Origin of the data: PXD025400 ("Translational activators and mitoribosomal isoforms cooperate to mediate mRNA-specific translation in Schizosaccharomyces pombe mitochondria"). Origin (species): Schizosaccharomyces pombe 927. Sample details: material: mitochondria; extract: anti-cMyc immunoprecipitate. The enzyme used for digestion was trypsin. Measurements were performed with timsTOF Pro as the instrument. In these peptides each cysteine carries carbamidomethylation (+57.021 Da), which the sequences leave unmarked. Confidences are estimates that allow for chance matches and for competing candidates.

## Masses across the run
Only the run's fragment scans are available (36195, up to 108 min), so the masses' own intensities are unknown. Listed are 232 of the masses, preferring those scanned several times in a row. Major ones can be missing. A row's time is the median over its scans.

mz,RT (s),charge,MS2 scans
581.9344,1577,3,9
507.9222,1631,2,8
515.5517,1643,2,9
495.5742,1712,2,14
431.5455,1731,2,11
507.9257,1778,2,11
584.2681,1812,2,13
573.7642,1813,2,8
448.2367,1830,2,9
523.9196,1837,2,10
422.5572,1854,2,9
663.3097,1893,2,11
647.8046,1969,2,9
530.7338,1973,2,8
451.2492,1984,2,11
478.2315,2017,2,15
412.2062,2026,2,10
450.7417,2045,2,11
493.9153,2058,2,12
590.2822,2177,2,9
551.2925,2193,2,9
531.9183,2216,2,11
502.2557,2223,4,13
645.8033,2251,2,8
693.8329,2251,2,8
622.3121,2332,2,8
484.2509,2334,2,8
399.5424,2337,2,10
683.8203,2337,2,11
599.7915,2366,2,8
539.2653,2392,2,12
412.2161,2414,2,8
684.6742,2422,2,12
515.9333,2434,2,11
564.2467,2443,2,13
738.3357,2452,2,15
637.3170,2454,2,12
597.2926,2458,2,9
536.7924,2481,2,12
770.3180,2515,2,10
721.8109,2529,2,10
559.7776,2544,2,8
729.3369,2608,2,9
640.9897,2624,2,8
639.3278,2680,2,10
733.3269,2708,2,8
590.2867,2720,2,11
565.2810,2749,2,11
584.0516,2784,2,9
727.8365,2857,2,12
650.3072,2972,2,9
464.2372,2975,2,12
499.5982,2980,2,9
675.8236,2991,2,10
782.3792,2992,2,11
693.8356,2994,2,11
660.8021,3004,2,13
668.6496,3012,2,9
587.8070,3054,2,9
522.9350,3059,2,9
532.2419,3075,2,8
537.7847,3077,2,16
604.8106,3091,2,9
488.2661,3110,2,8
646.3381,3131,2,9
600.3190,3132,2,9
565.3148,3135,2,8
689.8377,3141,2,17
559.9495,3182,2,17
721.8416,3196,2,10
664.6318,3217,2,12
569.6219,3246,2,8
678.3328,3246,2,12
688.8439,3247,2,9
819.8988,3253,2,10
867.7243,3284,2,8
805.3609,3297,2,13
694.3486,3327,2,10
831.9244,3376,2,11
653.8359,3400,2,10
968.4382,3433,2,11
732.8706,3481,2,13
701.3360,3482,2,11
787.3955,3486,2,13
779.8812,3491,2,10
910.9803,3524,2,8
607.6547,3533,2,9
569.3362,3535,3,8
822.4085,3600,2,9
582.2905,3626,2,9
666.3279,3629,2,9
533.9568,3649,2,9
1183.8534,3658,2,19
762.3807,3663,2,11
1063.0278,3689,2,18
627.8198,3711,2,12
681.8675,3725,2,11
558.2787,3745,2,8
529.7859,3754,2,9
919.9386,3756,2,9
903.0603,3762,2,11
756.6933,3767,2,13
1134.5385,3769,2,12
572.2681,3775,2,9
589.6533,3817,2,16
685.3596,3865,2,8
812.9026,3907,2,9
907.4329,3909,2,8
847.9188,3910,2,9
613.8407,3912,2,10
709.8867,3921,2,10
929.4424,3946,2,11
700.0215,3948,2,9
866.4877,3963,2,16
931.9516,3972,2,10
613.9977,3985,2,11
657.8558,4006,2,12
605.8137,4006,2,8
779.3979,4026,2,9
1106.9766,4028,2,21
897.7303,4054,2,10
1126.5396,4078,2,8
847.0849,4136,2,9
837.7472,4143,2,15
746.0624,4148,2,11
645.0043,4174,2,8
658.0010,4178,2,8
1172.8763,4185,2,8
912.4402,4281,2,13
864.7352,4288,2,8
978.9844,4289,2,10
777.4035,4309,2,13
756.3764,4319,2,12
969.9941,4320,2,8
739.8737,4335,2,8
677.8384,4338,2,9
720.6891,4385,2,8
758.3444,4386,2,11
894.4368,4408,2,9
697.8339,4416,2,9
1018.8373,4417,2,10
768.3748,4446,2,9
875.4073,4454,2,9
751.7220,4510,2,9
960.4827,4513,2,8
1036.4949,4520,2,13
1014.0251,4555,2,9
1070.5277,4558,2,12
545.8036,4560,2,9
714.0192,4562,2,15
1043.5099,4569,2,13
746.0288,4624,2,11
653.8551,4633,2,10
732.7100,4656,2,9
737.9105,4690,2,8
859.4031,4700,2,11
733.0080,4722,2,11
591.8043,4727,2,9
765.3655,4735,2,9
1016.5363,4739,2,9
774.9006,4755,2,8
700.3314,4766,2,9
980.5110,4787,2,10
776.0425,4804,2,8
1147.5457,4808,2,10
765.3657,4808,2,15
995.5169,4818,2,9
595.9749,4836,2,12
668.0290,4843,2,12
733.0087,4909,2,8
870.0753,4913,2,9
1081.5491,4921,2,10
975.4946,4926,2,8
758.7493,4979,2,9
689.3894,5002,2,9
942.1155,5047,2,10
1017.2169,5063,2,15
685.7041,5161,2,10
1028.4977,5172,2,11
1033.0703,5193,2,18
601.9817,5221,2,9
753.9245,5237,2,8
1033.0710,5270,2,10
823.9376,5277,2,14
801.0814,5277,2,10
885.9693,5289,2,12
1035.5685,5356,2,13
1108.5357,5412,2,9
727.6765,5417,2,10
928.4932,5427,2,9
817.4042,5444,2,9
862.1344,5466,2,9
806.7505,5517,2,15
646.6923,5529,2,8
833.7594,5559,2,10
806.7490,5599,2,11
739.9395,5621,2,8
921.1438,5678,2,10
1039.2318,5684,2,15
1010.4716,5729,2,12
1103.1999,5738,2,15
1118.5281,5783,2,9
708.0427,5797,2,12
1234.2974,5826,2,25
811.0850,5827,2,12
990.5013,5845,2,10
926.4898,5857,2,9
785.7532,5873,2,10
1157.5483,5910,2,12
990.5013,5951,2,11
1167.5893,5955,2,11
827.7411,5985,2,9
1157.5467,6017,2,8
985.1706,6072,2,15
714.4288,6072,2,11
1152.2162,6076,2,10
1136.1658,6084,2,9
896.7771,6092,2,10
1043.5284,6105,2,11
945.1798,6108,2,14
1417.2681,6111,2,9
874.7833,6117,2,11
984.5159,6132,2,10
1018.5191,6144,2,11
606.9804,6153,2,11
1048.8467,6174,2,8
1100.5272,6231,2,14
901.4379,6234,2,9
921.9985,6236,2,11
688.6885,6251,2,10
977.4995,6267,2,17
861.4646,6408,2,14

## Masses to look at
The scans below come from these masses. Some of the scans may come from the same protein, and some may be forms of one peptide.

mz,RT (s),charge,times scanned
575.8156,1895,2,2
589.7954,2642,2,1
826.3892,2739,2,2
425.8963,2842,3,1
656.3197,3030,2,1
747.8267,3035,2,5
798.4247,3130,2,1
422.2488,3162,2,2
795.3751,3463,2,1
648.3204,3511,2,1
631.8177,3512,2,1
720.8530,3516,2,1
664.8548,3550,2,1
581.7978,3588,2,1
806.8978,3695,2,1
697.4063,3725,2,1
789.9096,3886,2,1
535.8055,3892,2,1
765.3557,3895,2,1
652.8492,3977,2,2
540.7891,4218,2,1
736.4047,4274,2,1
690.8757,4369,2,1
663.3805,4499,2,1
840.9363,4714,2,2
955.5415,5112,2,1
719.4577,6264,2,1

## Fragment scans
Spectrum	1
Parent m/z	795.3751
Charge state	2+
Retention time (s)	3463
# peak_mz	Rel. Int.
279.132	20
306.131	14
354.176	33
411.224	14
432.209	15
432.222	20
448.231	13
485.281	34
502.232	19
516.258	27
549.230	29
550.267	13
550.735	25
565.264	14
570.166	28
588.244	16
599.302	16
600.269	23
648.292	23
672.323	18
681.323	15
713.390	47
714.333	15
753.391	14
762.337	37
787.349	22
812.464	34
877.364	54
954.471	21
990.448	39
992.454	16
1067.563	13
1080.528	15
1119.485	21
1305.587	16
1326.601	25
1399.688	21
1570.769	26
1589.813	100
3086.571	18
Fragment ions:
432.222 y4
648.292 y6
762.337 y7
877.364 y8
990.448 y9
1119.485 y10
1305.587 y12
713.390 b7
354.176 b4-H2O
Call: NGLSVEIDNTDAEGR
Probability correct: 0.99
Source protein: Putative aminopeptidase C13A11.05 (SPAC13A11.05, Q09735)

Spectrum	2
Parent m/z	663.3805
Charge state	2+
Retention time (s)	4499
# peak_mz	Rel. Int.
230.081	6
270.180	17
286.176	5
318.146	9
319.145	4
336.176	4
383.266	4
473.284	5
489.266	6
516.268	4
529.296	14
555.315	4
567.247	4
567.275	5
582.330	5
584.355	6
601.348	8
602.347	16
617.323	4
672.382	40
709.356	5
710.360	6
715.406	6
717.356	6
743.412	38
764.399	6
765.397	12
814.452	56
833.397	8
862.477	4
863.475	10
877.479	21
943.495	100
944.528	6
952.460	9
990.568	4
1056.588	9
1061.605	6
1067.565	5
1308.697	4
Fragment ions:
473.284 y4
601.348 y5
672.382 y6
743.412 y7
814.452 y8
943.495 y9
1056.588 y10
270.180 b3
383.266 b4
Call: VGLIEAAAQNLAR
Probability correct: 0.99
Source protein: Putative aminopeptidase C13A11.05 (SPAC13A11.05, Q09735)

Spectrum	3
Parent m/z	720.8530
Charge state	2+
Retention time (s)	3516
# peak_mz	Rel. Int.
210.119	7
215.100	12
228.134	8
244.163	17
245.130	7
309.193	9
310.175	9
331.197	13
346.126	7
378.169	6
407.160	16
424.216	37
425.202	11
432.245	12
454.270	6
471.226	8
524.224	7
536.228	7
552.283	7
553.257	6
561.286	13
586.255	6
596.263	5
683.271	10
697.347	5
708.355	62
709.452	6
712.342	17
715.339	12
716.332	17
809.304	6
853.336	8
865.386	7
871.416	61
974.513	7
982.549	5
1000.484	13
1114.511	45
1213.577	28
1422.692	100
Fragment ions:
244.163 y2
331.197 y3
432.245 y4
561.286 y5
708.355 y6
871.416 y7
1114.511 y9
1213.577 y10
228.134 b2
309.193 b3-H2O
310.175 b3-NH3
424.216 b4-H2O
425.202 b4-NH3
553.257 b5-NH3
715.339 b6-H2O
712.342 precursor-NH3(2+)
215.100 internal VD
Call: QVVDQYFETSPK
Probability correct: 0.99
Source protein: Putative aminopeptidase C13A11.05 (SPAC13A11.05, Q09735)

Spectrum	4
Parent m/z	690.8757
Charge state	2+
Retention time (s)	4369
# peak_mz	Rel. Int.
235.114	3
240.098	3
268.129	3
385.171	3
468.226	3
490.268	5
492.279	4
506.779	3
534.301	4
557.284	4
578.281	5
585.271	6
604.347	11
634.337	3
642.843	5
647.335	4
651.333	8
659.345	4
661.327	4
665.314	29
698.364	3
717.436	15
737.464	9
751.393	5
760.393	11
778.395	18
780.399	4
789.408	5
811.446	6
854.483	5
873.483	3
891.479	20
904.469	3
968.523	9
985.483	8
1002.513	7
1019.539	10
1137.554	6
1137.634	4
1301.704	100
Fragment ions:
578.281 y5
665.314 y6
778.395 y7
891.479 y8
1019.539 y9
634.337 y11(2+)
490.268 b4
760.393 y7-H2O
873.483 y8-H2O
1002.513 y9-NH3
Call: LTFQLLSNTSEK
Probability correct: 0.99
Source protein: Putative aminopeptidase C13A11.05 (SPAC13A11.05, Q09735)

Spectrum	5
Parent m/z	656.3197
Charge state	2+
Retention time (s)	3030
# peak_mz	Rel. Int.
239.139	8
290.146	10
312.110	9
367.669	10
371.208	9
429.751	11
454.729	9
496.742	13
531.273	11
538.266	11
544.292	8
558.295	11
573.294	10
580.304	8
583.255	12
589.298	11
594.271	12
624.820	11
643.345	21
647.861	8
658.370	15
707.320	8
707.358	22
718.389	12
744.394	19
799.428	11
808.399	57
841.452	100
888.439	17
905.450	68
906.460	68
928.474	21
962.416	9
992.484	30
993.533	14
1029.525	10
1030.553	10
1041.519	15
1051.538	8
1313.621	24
Fragment ions:
594.271 y5
707.358 y6
808.399 y7
905.450 y8
992.484 y9
496.742 y9(2+)
718.389 b7
841.452 y8-CH4SO
888.439 y8-NH3
538.266 y10-H2O(2+)
906.460 y8 iso1
Call: AFTSPTLNTM[Oxidation]GR
Probability correct: 0.90
Source protein: Sterol regulatory element-binding protein 1 (sre1, Q9UUD1)

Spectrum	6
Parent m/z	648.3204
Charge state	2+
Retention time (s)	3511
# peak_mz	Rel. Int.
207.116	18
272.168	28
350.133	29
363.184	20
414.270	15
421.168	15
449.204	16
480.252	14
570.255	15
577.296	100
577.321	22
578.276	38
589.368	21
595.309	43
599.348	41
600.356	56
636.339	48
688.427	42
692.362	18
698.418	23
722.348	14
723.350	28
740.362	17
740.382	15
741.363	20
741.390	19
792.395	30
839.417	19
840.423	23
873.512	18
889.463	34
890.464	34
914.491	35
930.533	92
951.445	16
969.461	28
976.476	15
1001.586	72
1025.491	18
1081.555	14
Fragment ions:
363.184 y3
578.276 y5
889.463 y8
890.464 y8 iso1
Call: AFTSPTLNTMGR
Probability correct: 0.90
Source protein: Sterol regulatory element-binding protein 1 (sre1, Q9UUD1)

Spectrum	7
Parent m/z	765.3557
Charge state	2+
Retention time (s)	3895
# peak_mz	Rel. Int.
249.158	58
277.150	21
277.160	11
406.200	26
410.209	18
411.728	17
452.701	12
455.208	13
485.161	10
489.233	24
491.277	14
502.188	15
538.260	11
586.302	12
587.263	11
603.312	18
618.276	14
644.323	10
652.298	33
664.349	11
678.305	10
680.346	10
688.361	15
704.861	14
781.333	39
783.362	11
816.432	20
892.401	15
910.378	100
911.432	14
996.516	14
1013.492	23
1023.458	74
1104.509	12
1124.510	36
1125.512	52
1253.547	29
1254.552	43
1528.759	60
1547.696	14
Fragment ions:
538.260 y4
652.298 y5
781.333 y6
910.378 y7
1023.458 y8
1124.510 y9
1253.547 y10
277.150 b2
406.200 b3
618.276 y10-H2O(2+)
489.233 b4-H2O
249.158 a2
1254.552 y10 iso1
Call: YLETIEENEFDK
Probability correct: 0.99
Source protein: Uncharacterized CCDC90 family protein C3H1.08c, mitochondrial (SPAC3H1.08c, Q10073)

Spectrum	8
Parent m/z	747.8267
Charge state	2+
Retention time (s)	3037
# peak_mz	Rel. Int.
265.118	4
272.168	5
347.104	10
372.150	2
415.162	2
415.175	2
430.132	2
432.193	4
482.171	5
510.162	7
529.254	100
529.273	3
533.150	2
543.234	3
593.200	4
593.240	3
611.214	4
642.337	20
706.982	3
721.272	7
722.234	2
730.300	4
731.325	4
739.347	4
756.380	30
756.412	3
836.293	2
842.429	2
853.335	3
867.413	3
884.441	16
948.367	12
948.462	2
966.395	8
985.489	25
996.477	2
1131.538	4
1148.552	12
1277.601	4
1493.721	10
Fragment ions:
272.168 y2
529.254 y4
642.337 y5
756.380 y6
884.441 y7
985.489 y8
1148.552 y9
1277.601 y10
347.104 b3
510.162 b4
611.214 b5
966.395 b8
415.175 y3-NH3
739.347 y6-NH3
867.413 y7-NH3
1131.538 y9-NH3
593.200 b5-H2O
721.272 b6-H2O
722.234 b6-NH3
836.293 b7-NH3
482.171 a4
265.118 internal YT
Call: GCEYTQNIPCPR
Probability correct: 0.99
Source protein: Uba3-binding protein but2 (but2, P87167)

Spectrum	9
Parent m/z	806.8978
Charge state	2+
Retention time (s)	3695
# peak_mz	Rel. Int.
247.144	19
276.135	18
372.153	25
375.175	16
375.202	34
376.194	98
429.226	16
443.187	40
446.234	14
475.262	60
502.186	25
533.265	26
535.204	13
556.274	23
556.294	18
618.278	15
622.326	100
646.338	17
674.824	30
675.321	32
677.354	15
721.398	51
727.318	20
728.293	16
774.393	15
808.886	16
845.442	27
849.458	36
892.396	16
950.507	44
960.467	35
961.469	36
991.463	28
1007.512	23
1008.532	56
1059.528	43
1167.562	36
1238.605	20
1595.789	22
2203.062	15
Fragment ions:
376.194 y4
475.262 y5
622.326 y6
721.398 y7
849.458 y8
950.507 y9
1007.512 y10
1167.562 y11
1238.605 y12
247.144 b2
375.202 b3
446.234 b4
892.396 b8
991.463 b9
674.824 y13-H2O(2+)
675.321 y13-NH3(2+)
276.135 internal FQ
Call: VFQACGTQVFVGSGR
Probability correct: 0.99
Source protein: Uba3-binding protein but2 (but2, P87167)

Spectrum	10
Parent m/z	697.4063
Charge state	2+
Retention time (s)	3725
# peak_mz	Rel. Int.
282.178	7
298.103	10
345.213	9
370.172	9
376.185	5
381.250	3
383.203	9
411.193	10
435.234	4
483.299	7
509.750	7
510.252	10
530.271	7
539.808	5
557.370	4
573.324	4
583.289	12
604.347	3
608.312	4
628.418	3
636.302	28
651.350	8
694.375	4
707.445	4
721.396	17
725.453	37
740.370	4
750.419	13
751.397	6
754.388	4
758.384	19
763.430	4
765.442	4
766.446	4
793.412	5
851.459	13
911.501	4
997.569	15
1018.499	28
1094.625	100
Fragment ions:
345.213 y3
557.370 y5
725.453 y7
997.569 y10
1094.625 y11
604.347 y12(2+)
707.445 y7-H2O
282.178 b3-H2O
651.350 b7-H2O
370.172 internal PGSQ
381.250 internal PALV
Call: VSIPGSQPALVTPK
Probability correct: 0.90
Source protein: Uncharacterized protein C622.15c (SPCC622.15c, O94602)

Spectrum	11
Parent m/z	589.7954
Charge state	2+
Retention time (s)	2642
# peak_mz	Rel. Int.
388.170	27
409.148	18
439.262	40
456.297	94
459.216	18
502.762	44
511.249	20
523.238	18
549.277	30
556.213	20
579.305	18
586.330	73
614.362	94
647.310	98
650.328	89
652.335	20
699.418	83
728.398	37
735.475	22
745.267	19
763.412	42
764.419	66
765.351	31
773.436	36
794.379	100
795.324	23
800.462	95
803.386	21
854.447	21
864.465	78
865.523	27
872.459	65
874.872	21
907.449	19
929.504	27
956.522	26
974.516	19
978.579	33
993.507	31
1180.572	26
Fragment ions:
549.277 y4
650.328 y5
763.412 y6
864.465 y7
993.507 y8
586.330 y5-CH4SO
699.418 y6-CH4SO
800.462 y7-CH4SO
929.504 y8-CH4SO
511.249 b5-H2O
Call: NAETITNLM[Oxidation]R
Probability correct: 0.99
Source protein: Uncharacterized CCDC90 family protein C3H1.08c, mitochondrial (SPAC3H1.08c, Q10073)

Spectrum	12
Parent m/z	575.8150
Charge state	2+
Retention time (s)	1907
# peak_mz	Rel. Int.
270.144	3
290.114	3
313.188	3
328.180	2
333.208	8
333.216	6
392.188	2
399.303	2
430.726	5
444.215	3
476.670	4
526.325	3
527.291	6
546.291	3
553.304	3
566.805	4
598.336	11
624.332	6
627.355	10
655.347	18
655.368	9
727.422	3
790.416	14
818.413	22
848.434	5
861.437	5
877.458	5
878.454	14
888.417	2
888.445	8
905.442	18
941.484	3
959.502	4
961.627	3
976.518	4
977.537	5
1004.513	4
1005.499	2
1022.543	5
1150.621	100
Fragment ions:
333.216 y3
553.304 y5
624.332 y6
527.291 b4
598.336 b5
655.347 b6
328.180 b6(2+)
818.413 b7
905.442 b8
1004.513 b9
976.518 y9-H2O
888.417 b8-NH3
444.215 b8-H2O(2+)
627.355 a6
790.416 a7
566.805 precursor-H2O(2+)
1150.621 precursor
Call: RLEQAGYSVK
Probability correct: 0.99
Source protein: Uncharacterized CCDC90 family protein C3H1.08c, mitochondrial (SPAC3H1.08c, Q10073)

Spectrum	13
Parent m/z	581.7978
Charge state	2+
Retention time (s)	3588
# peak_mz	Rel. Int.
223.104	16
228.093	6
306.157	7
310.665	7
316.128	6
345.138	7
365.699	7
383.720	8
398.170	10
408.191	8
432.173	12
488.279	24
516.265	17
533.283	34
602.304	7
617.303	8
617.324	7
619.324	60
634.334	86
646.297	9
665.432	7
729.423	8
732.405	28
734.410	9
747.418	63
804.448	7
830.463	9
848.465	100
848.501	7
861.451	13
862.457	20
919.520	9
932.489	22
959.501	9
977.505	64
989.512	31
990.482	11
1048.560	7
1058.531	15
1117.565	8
Compared with scan 11, this peptide measures about 16.00 Da lighter. Moved by the same mass: scan 11's y4 to 533.283, y5 to 634.334, y6 to 747.418, y7 to 848.465, y8 to 977.505.
Fragment ions:
306.157 y2
533.283 y4
634.334 y5
747.418 y6
848.465 y7
977.505 y8
516.265 y4-NH3
617.303 y5-NH3
365.699 y6-NH3(2+)
830.463 y7-H2O
959.501 y8-H2O
398.170 b4-H2O
Call: NAETITNLMR
Probability correct: 0.99
Source protein: Uncharacterized CCDC90 family protein C3H1.08c, mitochondrial (SPAC3H1.08c, Q10073)
Likely also present: SSGAEIMEAIR, charge 2, m/z 582.29; its peaks: b5 432.173, y4 488.279, y5 619.324, y6 732.405, y7 861.451, y8 932.489, y9 989.512

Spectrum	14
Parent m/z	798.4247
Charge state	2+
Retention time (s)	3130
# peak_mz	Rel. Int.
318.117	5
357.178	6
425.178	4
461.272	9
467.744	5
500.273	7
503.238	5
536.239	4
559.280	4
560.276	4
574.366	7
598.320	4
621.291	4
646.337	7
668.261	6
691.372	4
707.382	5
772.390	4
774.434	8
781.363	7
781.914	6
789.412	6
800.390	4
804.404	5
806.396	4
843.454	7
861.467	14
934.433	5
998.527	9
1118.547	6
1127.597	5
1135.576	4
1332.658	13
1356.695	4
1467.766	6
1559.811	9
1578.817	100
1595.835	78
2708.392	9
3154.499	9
Fragment ions:
461.272 y4
774.434 y7
861.467 y8
998.527 y9
598.320 b5
1135.576 b10
843.454 y8-H2O
804.404 b7-H2O
934.433 b8-NH3
503.238 b9-NH3(2+)
1118.547 b10-NH3
559.280 b10-H2O(2+)
1332.658 b12-H2O
789.412 precursor-H2O(2+)
1595.835 precursor
357.178 internal LDQ
425.178 internal HSEA
Call: QLLDQHSEALQSVK
Probability correct: 0.90
Source protein: Protein N-terminal amidase (nta1, O60178)

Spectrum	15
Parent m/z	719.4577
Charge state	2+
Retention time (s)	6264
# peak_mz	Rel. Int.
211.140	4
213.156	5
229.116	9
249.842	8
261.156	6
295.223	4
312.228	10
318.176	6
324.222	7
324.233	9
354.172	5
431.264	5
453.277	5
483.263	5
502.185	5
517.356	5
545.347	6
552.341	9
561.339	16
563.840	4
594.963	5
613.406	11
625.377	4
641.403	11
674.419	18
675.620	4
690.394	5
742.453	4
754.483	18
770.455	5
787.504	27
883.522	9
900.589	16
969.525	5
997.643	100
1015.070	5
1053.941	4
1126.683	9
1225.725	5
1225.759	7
Fragment ions:
561.339 y5
674.419 y6
787.504 y7
900.589 y8
997.643 y9
1126.683 y10
563.840 y10(2+)
1225.759 y11
213.156 b2
312.228 b3
229.116 internal VE
431.264 internal LLGF
641.403 internal PLLLGF
Call: LVVEPLLLGFLPK
Probability correct: 0.99
Source protein: GPI mannosyltransferase 2 subunit C167.09 (SPAC167.09, C6Y4B3)

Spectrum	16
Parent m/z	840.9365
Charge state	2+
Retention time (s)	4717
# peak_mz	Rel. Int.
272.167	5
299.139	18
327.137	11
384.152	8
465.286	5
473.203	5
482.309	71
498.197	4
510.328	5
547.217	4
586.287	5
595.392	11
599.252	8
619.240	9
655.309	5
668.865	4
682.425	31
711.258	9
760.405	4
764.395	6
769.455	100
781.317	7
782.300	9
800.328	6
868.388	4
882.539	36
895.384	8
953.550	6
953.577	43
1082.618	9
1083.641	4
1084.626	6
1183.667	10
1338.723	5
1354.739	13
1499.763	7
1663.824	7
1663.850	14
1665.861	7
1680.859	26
Fragment ions:
482.309 y4
595.392 y5
682.425 y6
769.455 y7
882.539 y8
953.577 y9
1082.618 y10
1183.667 y11
1354.739 y13
327.137 b2
384.152 b3
498.197 b4
599.252 b5
465.286 y4-NH3
668.865 y13-H2O(2+)
711.258 b6-NH3
781.317 b7-H2O
782.300 b7-NH3
895.384 b8-NH3
299.139 a2
1680.859 precursor
Call: YYGNTEALSSLPLPR
Probability correct: 0.99
Source protein: Uba3-binding protein but2 (but2, P87167)

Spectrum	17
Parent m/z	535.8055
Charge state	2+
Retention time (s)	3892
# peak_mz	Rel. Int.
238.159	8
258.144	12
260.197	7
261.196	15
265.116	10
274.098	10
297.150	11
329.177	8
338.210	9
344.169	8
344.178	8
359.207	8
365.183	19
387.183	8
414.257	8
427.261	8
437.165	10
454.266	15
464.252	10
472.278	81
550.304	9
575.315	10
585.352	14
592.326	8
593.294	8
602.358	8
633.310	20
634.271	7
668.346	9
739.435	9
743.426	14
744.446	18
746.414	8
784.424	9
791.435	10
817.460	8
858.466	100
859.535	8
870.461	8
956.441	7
Fragment ions:
260.197 y2
472.278 y4
585.352 y5
743.426 y7
858.466 y8
454.266 y4-H2O
Call: VIDASLPDIK
Probability correct: 0.99
Source protein: Protein N-terminal amidase (nta1, O60178)

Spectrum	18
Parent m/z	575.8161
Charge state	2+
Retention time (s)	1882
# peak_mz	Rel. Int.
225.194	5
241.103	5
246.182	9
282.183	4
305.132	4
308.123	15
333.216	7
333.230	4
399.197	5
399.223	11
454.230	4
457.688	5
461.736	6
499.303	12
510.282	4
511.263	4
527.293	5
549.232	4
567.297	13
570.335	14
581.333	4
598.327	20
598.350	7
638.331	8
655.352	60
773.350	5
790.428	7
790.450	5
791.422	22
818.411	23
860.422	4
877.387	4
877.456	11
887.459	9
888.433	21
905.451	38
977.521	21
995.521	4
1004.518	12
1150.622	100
Same precursor as scan 12 and at about the same time. Recurring here: that scan's b4, b5, b6, b7, b8, b9 and y3.
Fragment ions:
246.182 y2
333.216 y3
527.293 b4
598.327 b5
655.352 b6
818.411 b7
905.451 b8
1004.518 b9
638.331 b6-NH3
888.433 b8-NH3
499.303 a4
570.335 a5
877.456 a8
567.297 precursor-NH3(2+)
1150.622 precursor
308.123 internal GYS
Call: RLEQAGYSVK
Probability correct: 0.99
Source protein: Uncharacterized CCDC90 family protein C3H1.08c, mitochondrial (SPAC3H1.08c, Q10073)

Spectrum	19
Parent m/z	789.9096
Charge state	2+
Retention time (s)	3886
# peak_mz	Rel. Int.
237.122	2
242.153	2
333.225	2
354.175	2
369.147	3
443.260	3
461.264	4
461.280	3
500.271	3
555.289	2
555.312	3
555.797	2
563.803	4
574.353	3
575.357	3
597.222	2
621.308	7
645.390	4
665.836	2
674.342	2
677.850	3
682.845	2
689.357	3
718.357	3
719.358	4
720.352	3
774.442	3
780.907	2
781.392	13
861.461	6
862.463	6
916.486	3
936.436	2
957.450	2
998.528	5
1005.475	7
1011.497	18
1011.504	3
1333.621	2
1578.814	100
Compared with scan 14, this peptide measures about 17.03 Da lighter. The peaks in common include scan 14's y4, y7, y8 and y9.
Fragment ions:
461.264 y4
574.353 y5
645.390 y6
774.442 y7
861.461 y8
998.528 y9
563.803 y10(2+)
621.308 y11(2+)
677.850 y12(2+)
718.357 b6
1005.475 b9
1333.621 b12
443.260 y4-H2O
555.289 y10-NH3(2+)
780.907 precursor-H2O(2+)
781.392 precursor-NH3(2+)
1578.814 precursor
862.463 y8 iso1
Call: [Gln->pyro-Glu]-QLLDQHSEALQSVK
Probability correct: 0.99
Source protein: Protein N-terminal amidase (nta1, O60178)

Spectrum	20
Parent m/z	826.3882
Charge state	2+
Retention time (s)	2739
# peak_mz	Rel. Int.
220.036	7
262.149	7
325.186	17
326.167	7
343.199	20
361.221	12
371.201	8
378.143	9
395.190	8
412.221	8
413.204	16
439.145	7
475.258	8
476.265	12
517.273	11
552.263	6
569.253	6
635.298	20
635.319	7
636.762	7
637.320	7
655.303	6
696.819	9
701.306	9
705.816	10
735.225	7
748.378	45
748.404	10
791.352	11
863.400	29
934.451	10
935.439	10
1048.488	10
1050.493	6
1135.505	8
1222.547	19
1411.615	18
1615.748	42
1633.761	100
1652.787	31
Fragment ions:
262.149 y2
361.221 y3
475.258 y4
635.298 y5
748.378 y6
863.400 y7
934.451 y8
1048.488 y9
1135.505 y10
1222.547 y11
655.303 y12(2+)
705.816 y13(2+)
343.199 b3
696.819 y13-H2O(2+)
325.186 b3-H2O
326.167 b3-NH3
412.221 b4-H2O
413.204 b4-NH3
701.306 b7-NH3
Call: QLTSSSNADLCNVSR
Probability correct: 0.99
Source protein: Putative aminopeptidase C13A11.05 (SPAC13A11.05, Q09735)

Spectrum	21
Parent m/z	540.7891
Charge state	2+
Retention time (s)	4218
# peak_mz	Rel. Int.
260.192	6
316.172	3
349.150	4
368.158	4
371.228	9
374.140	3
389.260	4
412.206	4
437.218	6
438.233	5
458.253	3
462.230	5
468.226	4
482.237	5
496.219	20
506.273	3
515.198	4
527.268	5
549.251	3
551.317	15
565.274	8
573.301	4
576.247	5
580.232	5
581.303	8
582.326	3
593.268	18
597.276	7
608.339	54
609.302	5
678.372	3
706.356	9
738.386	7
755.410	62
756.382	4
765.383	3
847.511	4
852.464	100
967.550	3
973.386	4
Fragment ions:
260.192 y2
551.317 y4
608.339 y5
755.410 y6
852.464 y7
371.228 y3-NH3
738.386 y6-NH3
349.150 internal GYQ
368.158 internal FGY
462.230 internal GYQL
496.219 internal FGYQ
593.268 internal PFGYQ
706.356 internal PFGYQL
Call: LDPFGYQLK
Probability correct: 0.99
Source protein: Uba3-binding protein but2 (but2, P87167)

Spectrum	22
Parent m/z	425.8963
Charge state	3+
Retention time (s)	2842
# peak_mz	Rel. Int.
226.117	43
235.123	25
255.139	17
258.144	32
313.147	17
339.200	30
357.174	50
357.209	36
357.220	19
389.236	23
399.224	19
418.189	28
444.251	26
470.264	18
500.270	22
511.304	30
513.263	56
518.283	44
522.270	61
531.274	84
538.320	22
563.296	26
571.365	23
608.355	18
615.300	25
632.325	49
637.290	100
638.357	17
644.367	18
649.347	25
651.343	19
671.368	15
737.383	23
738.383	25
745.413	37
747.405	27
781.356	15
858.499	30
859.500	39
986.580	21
Fragment ions:
389.236 y3
518.283 y4
632.325 y5
745.413 y6
858.499 y7
986.580 y8
418.189 b4
531.274 b5
644.367 b6
258.144 y2-H2O
500.270 y4-H2O
615.300 y5-NH3
513.263 b5-H2O
470.264 internal LINE
Call: SSDKLINEIEK
Probability correct: 0.99
Source protein: Uncharacterized CCDC90 family protein C3H1.08c, mitochondrial (SPAC3H1.08c, Q10073)

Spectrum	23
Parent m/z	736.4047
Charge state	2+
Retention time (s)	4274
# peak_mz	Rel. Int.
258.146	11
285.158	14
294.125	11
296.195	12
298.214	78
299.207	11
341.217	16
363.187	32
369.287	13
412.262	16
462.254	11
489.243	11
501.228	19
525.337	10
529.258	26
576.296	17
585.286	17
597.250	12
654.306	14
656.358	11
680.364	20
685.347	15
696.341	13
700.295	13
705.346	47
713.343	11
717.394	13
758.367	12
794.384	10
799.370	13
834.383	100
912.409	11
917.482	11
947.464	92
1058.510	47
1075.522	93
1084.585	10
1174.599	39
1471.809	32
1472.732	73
Fragment ions:
363.187 y3
462.254 y4
576.296 y5
705.346 y6
834.383 y7
947.464 y8
1075.522 y9
1174.599 y10
298.214 b3
525.337 b5
258.146 y2-H2O
1058.510 y9-NH3
529.258 y9-H2O(2+)
341.217 internal IVQ
Call: LAIVQLEENVSEK
Probability correct: 0.99
Source protein: Putative aminopeptidase C13A11.05 (SPAC13A11.05, Q09735)

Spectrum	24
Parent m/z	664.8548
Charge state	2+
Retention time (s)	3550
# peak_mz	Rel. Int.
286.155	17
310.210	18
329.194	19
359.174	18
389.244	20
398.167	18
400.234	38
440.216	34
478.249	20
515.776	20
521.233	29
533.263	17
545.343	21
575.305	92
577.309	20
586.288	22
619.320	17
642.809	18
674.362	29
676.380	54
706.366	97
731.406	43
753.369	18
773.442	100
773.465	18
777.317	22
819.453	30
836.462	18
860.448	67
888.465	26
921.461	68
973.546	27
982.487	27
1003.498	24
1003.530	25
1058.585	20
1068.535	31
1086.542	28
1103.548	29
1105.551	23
Fragment ions:
389.244 y3
575.305 y5
674.362 y6
773.442 y7
Call: AAENGIVVGELEK
Probability correct: 0.90
Source protein: Protein N-terminal amidase (nta1, O60178)

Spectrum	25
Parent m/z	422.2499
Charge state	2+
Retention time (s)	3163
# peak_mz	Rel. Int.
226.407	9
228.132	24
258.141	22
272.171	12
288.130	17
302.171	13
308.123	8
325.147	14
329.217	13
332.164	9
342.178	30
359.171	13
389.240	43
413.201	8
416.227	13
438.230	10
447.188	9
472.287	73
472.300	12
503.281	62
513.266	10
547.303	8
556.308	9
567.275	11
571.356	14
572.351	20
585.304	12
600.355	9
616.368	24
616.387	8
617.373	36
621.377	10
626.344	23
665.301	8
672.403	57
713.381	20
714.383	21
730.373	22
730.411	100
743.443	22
Fragment ions:
389.240 y3
503.281 y4
616.368 y5
730.411 y6
228.132 b2
258.141 y2-H2O
713.381 y6-NH3
438.230 b4-NH3
342.178 internal NLN
Call: LNLNLEK
Probability correct: 0.95
Source protein: Uncharacterized CCDC90 family protein C3H1.08c, mitochondrial (SPAC3H1.08c, Q10073)

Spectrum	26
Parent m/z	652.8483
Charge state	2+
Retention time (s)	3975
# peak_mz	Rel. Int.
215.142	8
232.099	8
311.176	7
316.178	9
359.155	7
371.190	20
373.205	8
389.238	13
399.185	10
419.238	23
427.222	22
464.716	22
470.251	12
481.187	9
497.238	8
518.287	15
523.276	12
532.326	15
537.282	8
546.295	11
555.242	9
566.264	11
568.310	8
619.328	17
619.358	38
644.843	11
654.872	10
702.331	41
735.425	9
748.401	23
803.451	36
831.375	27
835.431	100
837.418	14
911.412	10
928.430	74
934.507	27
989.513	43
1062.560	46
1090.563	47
Fragment ions:
389.238 y3
518.287 y4
619.328 y5
803.451 y7
989.513 y9
1090.563 y10
215.142 b2
373.205 b4
359.155 internal TGEA
Call: TITGEALTELEK
Probability correct: 0.98
Source protein: Uncharacterized CCDC90 family protein C3H1.08c, mitochondrial (SPAC3H1.08c, Q10073)
Likely also present: IEQVSESLFPR, charge 2, m/z 652.84; its peaks: b3 371.190, y3 419.238, y4 532.326, y5 619.358, y6 748.401, y7 835.431, y9 1062.560

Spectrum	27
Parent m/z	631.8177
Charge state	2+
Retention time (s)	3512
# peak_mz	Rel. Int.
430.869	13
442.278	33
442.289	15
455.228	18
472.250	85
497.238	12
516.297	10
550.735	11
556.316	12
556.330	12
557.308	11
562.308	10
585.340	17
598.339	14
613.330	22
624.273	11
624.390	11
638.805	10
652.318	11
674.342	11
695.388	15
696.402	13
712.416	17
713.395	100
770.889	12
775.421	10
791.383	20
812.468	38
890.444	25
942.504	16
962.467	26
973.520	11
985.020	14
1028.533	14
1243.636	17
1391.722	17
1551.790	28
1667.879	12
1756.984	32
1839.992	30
Fragment ions:
472.250 y4
585.340 y5
713.395 y6
812.468 y7
1028.533 y9
791.383 b7
455.228 y4-NH3
695.388 y6-H2O
Call: FSSEVQIPEAR
Probability correct: 0.99
Source protein: Ribonucleoside-diphosphate reductase small chain (suc22, P36603)

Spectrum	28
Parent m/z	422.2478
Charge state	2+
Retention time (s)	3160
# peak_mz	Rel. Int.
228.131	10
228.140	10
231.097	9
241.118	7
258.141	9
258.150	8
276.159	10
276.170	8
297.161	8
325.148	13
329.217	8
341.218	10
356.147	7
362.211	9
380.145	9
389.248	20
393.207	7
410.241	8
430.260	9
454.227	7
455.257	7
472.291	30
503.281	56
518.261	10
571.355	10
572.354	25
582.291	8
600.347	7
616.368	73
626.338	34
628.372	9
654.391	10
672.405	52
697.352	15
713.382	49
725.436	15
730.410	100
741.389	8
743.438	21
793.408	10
The same precursor as scan 25 and at about the same time. The peaks in common include that scan's b2, y4, y5 and y6.
Fragment ions:
276.159 y2
503.281 y4
616.368 y5
730.410 y6
228.131 b2
341.218 b3
455.257 b4
258.141 y2-H2O
713.382 y6-NH3
Call: LNLNLEK
Probability correct: 0.98
Source protein: Uncharacterized CCDC90 family protein C3H1.08c, mitochondrial (SPAC3H1.08c, Q10073)

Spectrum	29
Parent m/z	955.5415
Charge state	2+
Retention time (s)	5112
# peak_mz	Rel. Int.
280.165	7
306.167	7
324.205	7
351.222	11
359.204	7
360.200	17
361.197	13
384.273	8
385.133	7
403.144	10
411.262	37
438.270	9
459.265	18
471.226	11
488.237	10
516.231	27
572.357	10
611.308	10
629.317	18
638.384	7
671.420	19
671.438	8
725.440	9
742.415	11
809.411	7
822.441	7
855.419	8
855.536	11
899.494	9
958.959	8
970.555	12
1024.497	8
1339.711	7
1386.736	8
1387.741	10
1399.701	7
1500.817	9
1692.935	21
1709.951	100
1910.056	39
Fragment ions:
360.200 y3
459.265 y4
572.357 y5
671.420 y6
855.536 y8
970.555 y9
1386.736 y13
1709.951 y16
411.262 b4
638.384 b6
1692.935 y16-NH3
280.165 b3-H2O
822.441 b8-NH3
438.270 internal PLIN
1387.741 y13 iso1
Call: LSPLINSNTDAIVLVANR
Probability correct: 0.99
Source protein: Protein N-terminal amidase (nta1, O60178)

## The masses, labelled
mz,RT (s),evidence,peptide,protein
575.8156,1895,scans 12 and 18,RLEQAGYSVK,SPAC3H1.08c
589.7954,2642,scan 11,NAETITNLM[Oxidation]R,SPAC3H1.08c
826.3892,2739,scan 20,QLTSSSNADLCNVSR,SPAC13A11.05
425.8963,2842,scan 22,SSDKLINEIEK,SPAC3H1.08c
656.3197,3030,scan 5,AFTSPTLNTM[Oxidation]GR,sre1
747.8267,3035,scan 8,GCEYTQNIPCPR,but2
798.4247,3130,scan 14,QLLDQHSEALQSVK,nta1
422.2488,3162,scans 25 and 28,LNLNLEK,SPAC3H1.08c
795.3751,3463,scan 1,NGLSVEIDNTDAEGR,SPAC13A11.05
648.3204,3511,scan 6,AFTSPTLNTMGR,sre1
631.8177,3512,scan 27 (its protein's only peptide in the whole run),FSSEVQIPEAR,suc22 (rests on one peptide)
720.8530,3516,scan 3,QVVDQYFETSPK,SPAC13A11.05
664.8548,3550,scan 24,AAENGIVVGELEK,nta1
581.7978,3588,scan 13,NAETITNLMR,SPAC3H1.08c
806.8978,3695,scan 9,VFQACGTQVFVGSGR,but2
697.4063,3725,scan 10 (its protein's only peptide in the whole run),VSIPGSQPALVTPK,SPCC622.15c (rests on one peptide)
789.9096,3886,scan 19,[Gln->pyro-Glu]-QLLDQHSEALQSVK,nta1
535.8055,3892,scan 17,VIDASLPDIK,nta1
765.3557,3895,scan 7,YLETIEENEFDK,SPAC3H1.08c
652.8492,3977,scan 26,TITGEALTELEK,SPAC3H1.08c
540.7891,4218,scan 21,LDPFGYQLK,but2
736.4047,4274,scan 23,LAIVQLEENVSEK,SPAC13A11.05
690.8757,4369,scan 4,LTFQLLSNTSEK,SPAC13A11.05
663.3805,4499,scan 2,VGLIEAAAQNLAR,SPAC13A11.05
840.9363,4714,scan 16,YYGNTEALSSLPLPR,but2
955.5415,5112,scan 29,LSPLINSNTDAIVLVANR,nta1
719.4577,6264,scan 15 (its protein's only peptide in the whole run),LVVEPLLLGFLPK,SPAC167.09 (rests on one peptide)

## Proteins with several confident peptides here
- Scans 1, 2, 3, 4, 20 and 23: 6 peptides of Putative aminopeptidase C13A11.05 (SPAC13A11.05, Q09735). These scans cover residues 51-62, 78-90, 163-174, 186-198, 352-366 and 440-454 of its 513 residues.
- Scans 7, 11, 12, 13, 18, 22, 25, 26 and 28: 6 peptides of Uncharacterized CCDC90 family protein C3H1.08c, mitochondrial (SPAC3H1.08c, Q10073). These scans cover residues 45-76, 101-112, 116-126 and 144-150 of its 211 residues.
- Scans 8, 9, 16 and 21: 4 peptides of Uba3-binding protein but2 (but2, P87167). These scans cover residues 156-164, 169-183, 200-214 and 338-349 of its 390 residues.
- Scans 14, 17, 19, 24 and 29: 4 peptides of Protein N-terminal amidase (nta1, O60178). These scans cover residues 24-37, 208-217, 226-243 and 274-286 of its 286 residues.